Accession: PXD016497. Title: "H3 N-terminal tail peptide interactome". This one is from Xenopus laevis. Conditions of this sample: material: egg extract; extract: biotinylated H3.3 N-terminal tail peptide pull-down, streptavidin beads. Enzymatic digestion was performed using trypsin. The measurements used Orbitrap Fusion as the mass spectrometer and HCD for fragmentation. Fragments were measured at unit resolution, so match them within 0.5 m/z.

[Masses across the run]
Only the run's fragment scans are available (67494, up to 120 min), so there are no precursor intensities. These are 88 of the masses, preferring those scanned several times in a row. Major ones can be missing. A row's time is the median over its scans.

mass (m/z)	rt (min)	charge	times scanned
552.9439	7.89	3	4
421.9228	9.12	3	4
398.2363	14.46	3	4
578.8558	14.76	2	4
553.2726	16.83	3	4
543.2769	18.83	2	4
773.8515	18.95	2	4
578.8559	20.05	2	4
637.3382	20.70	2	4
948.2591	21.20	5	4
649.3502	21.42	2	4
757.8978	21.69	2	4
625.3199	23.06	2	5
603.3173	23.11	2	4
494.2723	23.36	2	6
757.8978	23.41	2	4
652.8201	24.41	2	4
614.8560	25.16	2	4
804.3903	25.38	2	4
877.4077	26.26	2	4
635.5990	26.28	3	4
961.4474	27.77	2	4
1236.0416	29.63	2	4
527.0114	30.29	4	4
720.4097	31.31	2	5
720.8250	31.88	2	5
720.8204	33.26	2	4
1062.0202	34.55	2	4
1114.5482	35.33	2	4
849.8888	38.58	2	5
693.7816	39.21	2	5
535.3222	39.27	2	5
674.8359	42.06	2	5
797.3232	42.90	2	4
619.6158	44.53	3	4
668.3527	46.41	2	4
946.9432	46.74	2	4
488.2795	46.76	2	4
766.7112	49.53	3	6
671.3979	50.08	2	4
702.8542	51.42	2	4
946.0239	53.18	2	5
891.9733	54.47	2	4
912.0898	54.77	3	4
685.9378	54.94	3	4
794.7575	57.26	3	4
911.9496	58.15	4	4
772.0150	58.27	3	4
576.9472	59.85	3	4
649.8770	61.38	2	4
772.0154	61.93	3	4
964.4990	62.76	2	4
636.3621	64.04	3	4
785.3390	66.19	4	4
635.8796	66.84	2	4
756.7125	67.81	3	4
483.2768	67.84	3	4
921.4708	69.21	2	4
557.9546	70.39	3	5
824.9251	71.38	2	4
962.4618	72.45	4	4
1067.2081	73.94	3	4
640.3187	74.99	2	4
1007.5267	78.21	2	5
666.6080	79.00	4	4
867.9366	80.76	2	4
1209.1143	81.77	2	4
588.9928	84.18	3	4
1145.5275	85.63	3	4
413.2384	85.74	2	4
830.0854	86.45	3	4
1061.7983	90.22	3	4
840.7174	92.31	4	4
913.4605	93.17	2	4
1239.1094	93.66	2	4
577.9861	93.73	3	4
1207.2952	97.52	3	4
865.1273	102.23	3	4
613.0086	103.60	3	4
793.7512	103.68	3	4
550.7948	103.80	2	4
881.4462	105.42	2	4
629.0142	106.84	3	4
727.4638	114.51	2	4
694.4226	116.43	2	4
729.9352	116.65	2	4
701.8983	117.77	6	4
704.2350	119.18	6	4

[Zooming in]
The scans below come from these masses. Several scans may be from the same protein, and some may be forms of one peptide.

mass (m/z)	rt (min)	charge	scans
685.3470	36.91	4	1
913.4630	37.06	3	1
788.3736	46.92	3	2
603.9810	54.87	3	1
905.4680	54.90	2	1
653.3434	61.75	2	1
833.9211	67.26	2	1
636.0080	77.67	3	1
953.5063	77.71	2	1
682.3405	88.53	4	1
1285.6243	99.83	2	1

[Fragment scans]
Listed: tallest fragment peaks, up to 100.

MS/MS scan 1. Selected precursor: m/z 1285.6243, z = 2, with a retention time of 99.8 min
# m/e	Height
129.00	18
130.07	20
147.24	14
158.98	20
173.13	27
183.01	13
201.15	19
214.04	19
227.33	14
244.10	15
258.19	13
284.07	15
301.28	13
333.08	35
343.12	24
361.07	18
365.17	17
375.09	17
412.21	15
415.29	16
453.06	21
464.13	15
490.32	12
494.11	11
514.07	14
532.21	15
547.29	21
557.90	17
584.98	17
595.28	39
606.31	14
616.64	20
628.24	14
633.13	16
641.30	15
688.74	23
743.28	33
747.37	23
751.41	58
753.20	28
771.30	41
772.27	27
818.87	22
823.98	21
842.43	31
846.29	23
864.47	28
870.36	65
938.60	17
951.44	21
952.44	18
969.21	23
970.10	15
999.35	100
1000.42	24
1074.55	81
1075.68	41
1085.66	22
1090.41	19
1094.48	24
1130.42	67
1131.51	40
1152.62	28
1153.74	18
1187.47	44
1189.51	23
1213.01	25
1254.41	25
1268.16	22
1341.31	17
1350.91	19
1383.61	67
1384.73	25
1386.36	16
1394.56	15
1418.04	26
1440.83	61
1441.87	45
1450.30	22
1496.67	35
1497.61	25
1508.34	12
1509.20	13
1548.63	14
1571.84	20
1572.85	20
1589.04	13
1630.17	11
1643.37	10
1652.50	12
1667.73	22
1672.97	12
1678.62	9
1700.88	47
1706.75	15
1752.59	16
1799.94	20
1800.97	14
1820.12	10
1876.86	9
Best match: SSWWSHVEMGPPDPILGVTEAFK (confidence 0.99)
Protein: Aspartate aminotransferase (got2.S, A0A1L8GFD3)
Explained peaks:
mz,ion
129.00,y1-H2O
130.07,y1-NH3
147.24,y1
158.98,immonium W
333.08,a3
343.12,b3-H2O
361.07,b3
365.17,y3
494.11,y4
547.29,b4
595.28,y5
606.31,a5
743.28,a6
751.41,y7
753.20,b6-H2O
771.30,b6
864.47,y8
870.36,b7
969.21,y18²⁺
999.35,b8
1000.42,b8 iso1
1074.55,y10
1075.68,y10 iso1
1130.42,b9
1131.51,b9 iso1
1187.47,b10
1189.51,y11 or y21-H2O²⁺
1383.61,y13
1384.73,y13 iso1
1440.83,y14
1441.87,y14 iso1
1496.67,b13
1497.61,b13 iso1
1571.84,y15
1572.85,y15 iso1
1700.88,y16
1706.75,b15
1799.94,y17
1800.97,y17 iso1
1876.86,b17

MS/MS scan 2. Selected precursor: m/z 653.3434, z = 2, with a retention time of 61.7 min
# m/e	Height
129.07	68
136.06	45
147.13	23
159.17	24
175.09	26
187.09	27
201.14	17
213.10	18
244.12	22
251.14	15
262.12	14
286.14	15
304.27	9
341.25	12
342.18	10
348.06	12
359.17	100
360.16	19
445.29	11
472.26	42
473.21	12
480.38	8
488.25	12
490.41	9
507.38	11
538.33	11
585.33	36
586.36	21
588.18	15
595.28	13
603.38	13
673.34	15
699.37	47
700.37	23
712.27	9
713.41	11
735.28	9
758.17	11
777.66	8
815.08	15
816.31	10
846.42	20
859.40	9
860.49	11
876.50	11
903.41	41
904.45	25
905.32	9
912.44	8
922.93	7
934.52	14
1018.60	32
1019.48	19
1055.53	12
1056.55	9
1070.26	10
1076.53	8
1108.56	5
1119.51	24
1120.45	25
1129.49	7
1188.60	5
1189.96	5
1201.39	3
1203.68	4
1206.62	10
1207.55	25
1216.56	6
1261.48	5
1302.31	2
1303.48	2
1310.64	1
Best match: VSTDGFNLLPSR (confidence 0.99)
Protein: HAUS augmin-like complex subunit 5 (haus5.L, A0A974CHK0)
Explained peaks:
mz,ion
159.17,a2
175.09,y1
187.09,b2
244.12,y2-H2O
262.12,y2
341.25,y3-H2O or y6-H2O²⁺
359.17,y3
360.16,y3 iso1
472.26,y4
473.21,y4 iso1
585.33,y5
699.37,y6
700.37,y6 iso1
846.42,y7
903.41,y8
904.45,y8 iso1
1018.60,y9
1019.48,y9 iso1
1119.51,y10
1188.60,y11-H2O
1206.62,y11

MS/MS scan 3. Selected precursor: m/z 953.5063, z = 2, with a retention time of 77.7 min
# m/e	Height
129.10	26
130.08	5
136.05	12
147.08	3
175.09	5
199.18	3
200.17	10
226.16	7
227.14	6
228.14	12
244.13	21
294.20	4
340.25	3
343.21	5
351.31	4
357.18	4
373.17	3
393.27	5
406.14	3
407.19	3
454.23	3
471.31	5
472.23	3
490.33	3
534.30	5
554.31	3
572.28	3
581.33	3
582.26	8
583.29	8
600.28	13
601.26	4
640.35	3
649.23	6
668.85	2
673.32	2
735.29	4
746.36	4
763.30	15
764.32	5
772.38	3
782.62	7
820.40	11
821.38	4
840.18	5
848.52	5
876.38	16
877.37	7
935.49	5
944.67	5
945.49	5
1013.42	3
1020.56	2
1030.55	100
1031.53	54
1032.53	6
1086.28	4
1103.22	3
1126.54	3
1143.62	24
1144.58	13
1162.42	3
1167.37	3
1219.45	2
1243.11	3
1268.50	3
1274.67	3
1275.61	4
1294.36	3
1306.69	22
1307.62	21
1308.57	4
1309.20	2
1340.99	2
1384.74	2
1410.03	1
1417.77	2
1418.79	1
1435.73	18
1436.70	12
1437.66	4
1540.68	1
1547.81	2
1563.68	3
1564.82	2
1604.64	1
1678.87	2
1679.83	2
Best match: NLDKEYLPIGGLAEFAR (confidence 0.99)
Protein: Aspartate aminotransferase (got2.S, A0A1L8GFD3)
Explained peaks:
mz,ion
136.05,immonium Y
175.09,y1
200.17,a2
228.14,b2
343.21,b3
393.27,y3
454.23,b4-NH3
471.31,b4
582.26,b5-H2O
583.29,b5-NH3
600.28,b5
601.26,b5 iso1
735.29,a6
763.30,b6 or y7
820.40,y8
821.38,y8 iso1
848.52,a7
876.38,b7
877.37,b7 iso1
944.67,p-H2O²⁺
1013.42,y10-NH3
1030.55,y10
1031.53,y10 iso1
1143.62,y11 or b10
1306.69,y12
1307.62,y12 iso1
1384.74,b13
1417.77,y13-H2O
1435.73,y13
1436.70,y13 iso1
1678.87,y15
1679.83,y15 iso1

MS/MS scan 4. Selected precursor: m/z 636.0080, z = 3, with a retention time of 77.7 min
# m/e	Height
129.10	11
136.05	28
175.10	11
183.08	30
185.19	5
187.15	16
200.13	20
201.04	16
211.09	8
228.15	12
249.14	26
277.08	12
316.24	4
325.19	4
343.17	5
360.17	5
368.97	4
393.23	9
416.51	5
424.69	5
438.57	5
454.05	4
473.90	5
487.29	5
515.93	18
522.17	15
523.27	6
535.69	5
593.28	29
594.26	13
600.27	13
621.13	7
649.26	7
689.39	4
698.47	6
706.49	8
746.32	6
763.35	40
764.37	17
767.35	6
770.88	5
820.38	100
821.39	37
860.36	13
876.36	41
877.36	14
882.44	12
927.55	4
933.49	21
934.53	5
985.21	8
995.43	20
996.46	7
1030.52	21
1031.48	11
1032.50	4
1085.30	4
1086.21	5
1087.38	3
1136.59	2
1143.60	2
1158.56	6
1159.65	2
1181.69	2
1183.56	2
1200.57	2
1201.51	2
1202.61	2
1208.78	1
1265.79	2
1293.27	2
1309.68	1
The same neutral mass as scan 3, in a different charge state and at about the same time. The peaks in common include scan 3's b3, b5, b7, y1, y3, y8 and y10.
Best match: NLDKEYLPIGGLAEFAR (confidence 0.99)
Protein: Aspartate aminotransferase (got2.S, A0A1L8GFD3)
Explained peaks:
mz,ion
136.05,immonium Y
175.10,y1
200.13,a2
211.09,b2-NH3
228.15,b2 or y2-H2O
325.19,b3-H2O
343.17,b3
393.23,y3
487.29,b8²⁺
515.93,y10²⁺
522.17,y4
523.27,y4 iso1
593.28,y5
594.26,y5 iso1
600.27,b5
689.39,y6-NH3
706.49,y6
763.35,y7 or b6
820.38,y8
821.39,y8 iso1
876.36,b7
877.36,b7 iso1
933.49,y9
934.53,y9 iso1
1030.52,y10
1031.48,y10 iso1
1200.57,b11

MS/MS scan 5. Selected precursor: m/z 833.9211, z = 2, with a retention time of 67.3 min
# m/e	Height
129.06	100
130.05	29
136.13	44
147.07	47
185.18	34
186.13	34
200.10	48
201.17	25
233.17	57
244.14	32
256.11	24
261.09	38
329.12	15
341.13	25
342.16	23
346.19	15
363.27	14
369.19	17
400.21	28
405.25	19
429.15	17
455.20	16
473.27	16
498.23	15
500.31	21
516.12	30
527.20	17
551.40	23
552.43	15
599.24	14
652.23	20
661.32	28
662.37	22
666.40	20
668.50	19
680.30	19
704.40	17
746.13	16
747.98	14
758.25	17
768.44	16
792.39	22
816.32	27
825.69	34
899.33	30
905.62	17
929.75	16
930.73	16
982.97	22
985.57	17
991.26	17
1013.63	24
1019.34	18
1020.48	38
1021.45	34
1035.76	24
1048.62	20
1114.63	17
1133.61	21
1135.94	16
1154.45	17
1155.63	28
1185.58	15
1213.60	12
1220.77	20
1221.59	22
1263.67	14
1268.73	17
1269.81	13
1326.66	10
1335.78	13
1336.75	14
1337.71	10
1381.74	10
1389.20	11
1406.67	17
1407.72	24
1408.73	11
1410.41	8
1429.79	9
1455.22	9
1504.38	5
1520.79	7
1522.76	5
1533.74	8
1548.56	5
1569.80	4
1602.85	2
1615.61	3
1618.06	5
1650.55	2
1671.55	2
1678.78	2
Best match: EMADSIDLLQKEFK (confidence 0.98)
Protein: Tetraspanin (LOC398555, Q7ZWZ1)
Explained peaks:
mz,ion
129.06,y1-H2O
147.07,y1
233.17,a2
261.09,b2
405.25,y3-H2O
429.15,b4-H2O
516.12,b5-H2O
551.40,y4
661.32,y5-H2O
668.50,y11²⁺
792.39,y6
825.69,p-NH3²⁺
905.62,y7
1020.48,y8
1133.61,y9
1220.77,y10
1335.78,y11
1406.67,y12

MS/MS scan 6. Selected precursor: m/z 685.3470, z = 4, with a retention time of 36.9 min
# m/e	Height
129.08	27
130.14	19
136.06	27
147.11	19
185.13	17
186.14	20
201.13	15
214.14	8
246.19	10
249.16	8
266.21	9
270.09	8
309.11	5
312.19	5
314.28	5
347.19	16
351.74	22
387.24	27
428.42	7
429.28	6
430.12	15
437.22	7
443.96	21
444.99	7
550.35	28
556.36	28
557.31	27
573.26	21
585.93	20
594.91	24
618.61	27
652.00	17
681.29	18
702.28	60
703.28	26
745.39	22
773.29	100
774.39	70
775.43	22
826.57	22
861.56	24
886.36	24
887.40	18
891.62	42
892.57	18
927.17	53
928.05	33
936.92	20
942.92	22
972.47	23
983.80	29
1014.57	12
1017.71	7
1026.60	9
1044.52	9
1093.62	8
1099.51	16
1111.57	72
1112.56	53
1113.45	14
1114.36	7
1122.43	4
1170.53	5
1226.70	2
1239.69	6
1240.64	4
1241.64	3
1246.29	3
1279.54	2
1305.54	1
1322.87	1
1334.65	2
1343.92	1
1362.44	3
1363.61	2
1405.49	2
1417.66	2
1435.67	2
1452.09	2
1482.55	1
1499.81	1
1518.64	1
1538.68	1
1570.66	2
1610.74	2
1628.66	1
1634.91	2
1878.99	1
Best match: RSEAEEAIASFNGHKPPGSSEPITVK (confidence 0.99)
Protein: ELAV-like protein 1-B (elavl1-b, Q5U259) (or a close relative)
Explained peaks:
mz,ion
129.08,a1 or y1-H2O
147.11,y1
246.19,y2
347.19,y3
351.74,b6²⁺
387.24,b7²⁺ or y7²⁺
443.96,b8²⁺
556.36,y11²⁺
557.31,y5
573.26,b5
594.91,y17³⁺
618.61,y18³⁺
702.28,b6
703.28,b6 iso1
745.39,a7
773.29,b7
861.56,y25³⁺
886.36,b8
891.62,y17²⁺
927.17,y18²⁺
983.80,y19²⁺ or b19²⁺
1014.57,y10
1044.52,b10
1093.62,y11-H2O
1111.57,y11
1112.56,y11 iso1
1239.69,y12
1240.64,y12 iso1
1305.54,b12
1362.44,b13
1363.61,b13 iso1

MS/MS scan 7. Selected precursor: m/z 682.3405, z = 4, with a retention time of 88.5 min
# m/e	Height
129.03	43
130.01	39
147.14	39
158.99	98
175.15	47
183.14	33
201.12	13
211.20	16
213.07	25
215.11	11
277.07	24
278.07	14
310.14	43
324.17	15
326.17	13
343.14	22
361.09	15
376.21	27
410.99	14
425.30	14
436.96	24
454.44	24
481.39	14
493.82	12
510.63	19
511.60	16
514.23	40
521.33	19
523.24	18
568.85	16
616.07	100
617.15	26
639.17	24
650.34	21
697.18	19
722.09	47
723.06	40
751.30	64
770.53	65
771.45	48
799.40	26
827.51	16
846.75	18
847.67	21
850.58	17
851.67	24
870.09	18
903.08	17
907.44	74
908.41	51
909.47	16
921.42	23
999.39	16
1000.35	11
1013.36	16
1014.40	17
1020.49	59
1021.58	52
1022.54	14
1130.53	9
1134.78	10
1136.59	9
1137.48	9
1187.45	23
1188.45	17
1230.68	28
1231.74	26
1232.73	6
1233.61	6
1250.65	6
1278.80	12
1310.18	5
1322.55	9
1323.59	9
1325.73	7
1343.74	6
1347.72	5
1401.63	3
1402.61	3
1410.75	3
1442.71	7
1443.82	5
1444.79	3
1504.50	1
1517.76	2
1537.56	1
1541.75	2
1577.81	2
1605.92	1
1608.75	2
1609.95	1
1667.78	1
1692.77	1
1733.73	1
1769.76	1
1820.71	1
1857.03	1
Compared with scan 1, the neutral mass is about 156.10 Da heavier. Recurring here: that scan's b3, b8, b9 and b10. Moved by the same mass: that scan's y3 to 521.33 (y4 here), y4 to 650.34 (y5 here), y5 to 751.30 (y6 here), y7 to 907.44 (y8 here), y8 to 1020.49 (y9 here).
Best match: SSWWSHVEMGPPDPILGVTEAFKR (confidence 0.99)
Protein: Aspartate aminotransferase (got2.S, A0A1L8GFD3)
Explained peaks:
mz,ion
147.14,a2
158.99,immonium W
175.15,y1
343.14,b3-H2O
361.09,b3
376.21,y6²⁺
454.44,y8²⁺
514.23,y14³⁺
521.33,y4
616.07,y11²⁺ or b5-H2O
650.34,y5
722.09,y13²⁺
751.30,y6
770.53,y14²⁺
799.40,y15²⁺
850.58,y7
851.67,y22³⁺ or b23³⁺
907.44,y8
908.41,y8 iso1
999.39,b8
1000.35,b8 iso1
1020.49,y9
1130.53,b9
1187.45,b10
1188.45,b10 iso1
1230.68,y11
1231.74,y11 iso1
1442.71,y13
1443.82,y13 iso1
1857.03,y17

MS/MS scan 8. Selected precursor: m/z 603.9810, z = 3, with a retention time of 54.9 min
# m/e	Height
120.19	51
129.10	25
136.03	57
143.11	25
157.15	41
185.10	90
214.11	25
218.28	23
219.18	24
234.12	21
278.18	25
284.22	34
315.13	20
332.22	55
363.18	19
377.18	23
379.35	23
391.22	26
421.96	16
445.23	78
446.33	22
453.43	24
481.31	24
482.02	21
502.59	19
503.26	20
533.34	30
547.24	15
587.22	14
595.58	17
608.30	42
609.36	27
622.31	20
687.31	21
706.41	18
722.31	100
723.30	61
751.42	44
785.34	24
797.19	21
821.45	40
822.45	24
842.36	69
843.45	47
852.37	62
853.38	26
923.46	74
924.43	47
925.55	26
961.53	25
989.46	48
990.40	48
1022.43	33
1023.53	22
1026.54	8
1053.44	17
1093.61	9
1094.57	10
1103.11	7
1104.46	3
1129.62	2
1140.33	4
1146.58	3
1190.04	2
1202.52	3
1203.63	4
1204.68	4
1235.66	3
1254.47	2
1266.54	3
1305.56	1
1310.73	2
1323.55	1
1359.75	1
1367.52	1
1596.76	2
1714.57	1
Best match: VAGHSLGYGFVNYLNAK (confidence 0.99)
Protein: ELAV-like protein 1-B (elavl1-b, Q5U259)
Explained peaks:
mz,ion
120.19,immonium F
129.10,y1-H2O
136.03,immonium Y
143.11,a2
315.13,y3-NH3
332.22,y3
421.96,b9²⁺
445.23,y4
446.33,y4 iso1
547.24,b6-H2O
608.30,y5
622.31,b7
722.31,y6
785.34,b8
797.19,b15²⁺
821.45,y7
822.45,y7 iso1
842.36,b9
843.45,b9 iso1
989.46,b10
1202.52,b12

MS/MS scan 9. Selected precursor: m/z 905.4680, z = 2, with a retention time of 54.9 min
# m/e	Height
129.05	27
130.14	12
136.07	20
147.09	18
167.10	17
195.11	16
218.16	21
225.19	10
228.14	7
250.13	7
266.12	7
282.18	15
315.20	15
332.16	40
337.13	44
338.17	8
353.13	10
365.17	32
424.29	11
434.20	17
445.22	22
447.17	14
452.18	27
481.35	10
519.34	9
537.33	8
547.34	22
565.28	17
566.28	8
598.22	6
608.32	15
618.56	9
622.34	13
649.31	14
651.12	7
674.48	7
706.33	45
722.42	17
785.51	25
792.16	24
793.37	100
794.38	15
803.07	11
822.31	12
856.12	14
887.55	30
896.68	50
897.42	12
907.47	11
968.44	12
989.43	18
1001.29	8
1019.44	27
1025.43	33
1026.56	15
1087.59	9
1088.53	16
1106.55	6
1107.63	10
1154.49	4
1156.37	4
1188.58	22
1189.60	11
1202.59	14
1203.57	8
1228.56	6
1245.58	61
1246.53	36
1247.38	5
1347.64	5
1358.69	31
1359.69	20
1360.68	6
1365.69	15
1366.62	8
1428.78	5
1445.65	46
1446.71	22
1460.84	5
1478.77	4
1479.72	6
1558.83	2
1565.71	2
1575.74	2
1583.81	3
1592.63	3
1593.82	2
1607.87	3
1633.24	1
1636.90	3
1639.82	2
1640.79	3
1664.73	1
Same neutral mass as scan 8, in a different charge state and at about the same time. The peaks in common include scan 8's b7, b8, b10, b12, y3, y4, y5 and y6.
Best match: VAGHSLGYGFVNYLNAK (confidence 0.99)
Protein: ELAV-like protein 1-B (elavl1-b, Q5U259)
Explained peaks:
mz,ion
129.05,y1-H2O
136.07,immonium Y
147.09,y1
218.16,y2
228.14,b3
315.20,y3-NH3
332.16,y3
337.13,a4
365.17,b4
424.29,a5
434.20,b5-H2O
445.22,y4
452.18,b5
537.33,a6
547.34,b6-H2O
565.28,b6
566.28,b6 iso1
608.32,y5
622.34,b7
722.42,y6
785.51,b8
792.16,y14²⁺
856.12,y16²⁺
896.68,p-H2O²⁺
968.44,y8
989.43,b10
1025.43,y9
1026.56,y9 iso1
1088.53,b11
1188.58,y10
1189.60,y10 iso1
1202.59,b12
1203.57,b12 iso1
1228.56,y11-NH3
1245.58,y11
1246.53,y11 iso1
1347.64,b13-H2O
1358.69,y12
1359.69,y12 iso1
1365.69,b13
1366.62,b13 iso1
1428.78,y13-NH3
1445.65,y13
1446.71,y13 iso1
1460.84,b14-H2O
1478.77,b14
1565.71,y14-NH3
1575.74,b15-NH3
1592.63,b15
1593.82,b15 iso1
1639.82,y15

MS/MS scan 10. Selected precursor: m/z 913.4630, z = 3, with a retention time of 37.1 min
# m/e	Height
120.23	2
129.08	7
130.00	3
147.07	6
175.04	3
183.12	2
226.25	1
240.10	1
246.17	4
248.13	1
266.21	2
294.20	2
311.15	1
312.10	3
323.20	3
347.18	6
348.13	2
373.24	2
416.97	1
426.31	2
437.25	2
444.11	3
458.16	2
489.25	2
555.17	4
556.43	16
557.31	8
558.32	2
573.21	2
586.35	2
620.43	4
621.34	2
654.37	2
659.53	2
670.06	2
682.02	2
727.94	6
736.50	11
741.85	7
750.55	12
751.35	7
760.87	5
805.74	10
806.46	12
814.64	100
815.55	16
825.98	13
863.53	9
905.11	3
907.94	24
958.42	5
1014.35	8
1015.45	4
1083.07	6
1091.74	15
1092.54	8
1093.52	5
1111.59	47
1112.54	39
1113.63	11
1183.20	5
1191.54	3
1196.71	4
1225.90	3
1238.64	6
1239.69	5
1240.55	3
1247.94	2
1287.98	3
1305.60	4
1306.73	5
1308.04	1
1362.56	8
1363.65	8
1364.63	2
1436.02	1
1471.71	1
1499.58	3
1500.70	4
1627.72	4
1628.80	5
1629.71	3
Same neutral mass as scan 6, in a different charge state and at about the same time. Shared peaks include scan 6's b12, b13, y1, y2, y3, y5, y11 and y11²⁺.
Best match: RSEAEEAIASFNGHKPPGSSEPITVK (confidence 0.98)
Protein: ELAV-like protein 1-B (elavl1-b, Q5U259) (or a close relative)
Explained peaks:
mz,ion
147.07,y1
246.17,y2
347.18,y3
373.24,b3
444.11,b4
555.17,b5-H2O
556.43,y11²⁺
557.31,y5
558.32,y5 iso1
573.21,b5
620.43,y12²⁺
682.02,b13²⁺
750.55,b14²⁺
805.74,b15-H2O²⁺ or b15-NH3²⁺
814.64,b15²⁺
1091.74,b21²⁺
1111.59,y11
1112.54,y11 iso1
1191.54,b11
1196.71,b23²⁺
1305.60,b12
1362.56,b13
1363.65,b13 iso1
1499.58,b14
1627.72,b15
1628.80,b15 iso1

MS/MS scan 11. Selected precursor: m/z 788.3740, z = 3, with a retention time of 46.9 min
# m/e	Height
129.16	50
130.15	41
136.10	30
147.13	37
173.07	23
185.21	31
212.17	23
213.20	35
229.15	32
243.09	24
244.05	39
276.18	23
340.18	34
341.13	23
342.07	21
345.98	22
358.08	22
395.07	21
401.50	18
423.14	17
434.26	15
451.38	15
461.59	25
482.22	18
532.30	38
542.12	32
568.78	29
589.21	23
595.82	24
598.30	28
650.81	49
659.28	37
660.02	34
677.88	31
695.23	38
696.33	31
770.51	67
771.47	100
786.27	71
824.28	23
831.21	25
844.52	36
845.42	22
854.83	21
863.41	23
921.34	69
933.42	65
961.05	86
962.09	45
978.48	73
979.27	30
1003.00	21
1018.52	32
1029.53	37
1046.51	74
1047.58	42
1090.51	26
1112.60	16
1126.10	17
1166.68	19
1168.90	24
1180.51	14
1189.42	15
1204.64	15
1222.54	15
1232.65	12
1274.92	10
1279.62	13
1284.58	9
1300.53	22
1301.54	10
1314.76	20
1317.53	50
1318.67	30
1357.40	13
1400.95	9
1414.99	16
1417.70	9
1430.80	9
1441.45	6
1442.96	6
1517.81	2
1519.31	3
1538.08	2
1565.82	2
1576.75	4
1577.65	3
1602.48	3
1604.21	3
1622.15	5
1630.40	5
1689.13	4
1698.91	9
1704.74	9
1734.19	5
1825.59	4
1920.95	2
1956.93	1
Best match: NNGHSLYFLPNQGPEYGQAEK (confidence 0.99)
Protein: Activating signal cointegrator 1 complex subunit 3 (ascc3.L, A0A1L8G9L1)
Explained peaks:
mz,ion
129.16,y1-H2O
136.10,immonium Y
147.13,y1
212.17,b4²⁺
229.15,b2
276.18,y2
423.14,b4
482.22,a5
532.30,y5
659.28,y12²⁺
695.23,y6
770.51,b14²⁺
786.27,b7
824.28,y7
921.34,y8
933.42,b8
978.48,y9
1018.52,a9
1029.53,b9-NH3
1046.51,b9
1047.58,b9 iso1
1300.53,y12-NH3
1301.54,y12-NH3 iso1
1317.53,y12
1318.67,y12 iso1
1430.80,y13

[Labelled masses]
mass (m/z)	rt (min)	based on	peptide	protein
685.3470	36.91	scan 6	RSEAEEAIASFNGHKPPGSSEPITVK	elavl1-b (or a close relative)
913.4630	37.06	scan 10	RSEAEEAIASFNGHKPPGSSEPITVK	elavl1-b (or a close relative)
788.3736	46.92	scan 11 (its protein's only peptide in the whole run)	NNGHSLYFLPNQGPEYGQAEK	ascc3.L (rests on one peptide)
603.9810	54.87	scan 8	VAGHSLGYGFVNYLNAK	elavl1-b
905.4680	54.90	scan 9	VAGHSLGYGFVNYLNAK	elavl1-b
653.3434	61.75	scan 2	VSTDGFNLLPSR	haus5.L
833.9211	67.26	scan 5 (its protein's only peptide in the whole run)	EMADSIDLLQKEFK	Tetraspanin (Q7ZWZ1) (rests on one peptide)
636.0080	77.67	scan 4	NLDKEYLPIGGLAEFAR	got2.S
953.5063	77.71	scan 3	NLDKEYLPIGGLAEFAR	got2.S
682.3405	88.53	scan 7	SSWWSHVEMGPPDPILGVTEAFKR	got2.S
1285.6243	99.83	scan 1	SSWWSHVEMGPPDPILGVTEAFK	got2.S

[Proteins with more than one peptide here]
- Scans 1, 3, 4 and 7: 3 peptides of Aspartate aminotransferase (got2.S, A0A1L8GFD3). These scans cover residues 27-50 and 88-104 of its 427 residues.
- Scans 6, 8, 9 and 10: 2 peptides of ELAV-like protein 1-B (elavl1-b, Q5U259). These scans cover residues 56-72 and 157-182 of its 326 residues. 1 of the peptides could also come from a close relative.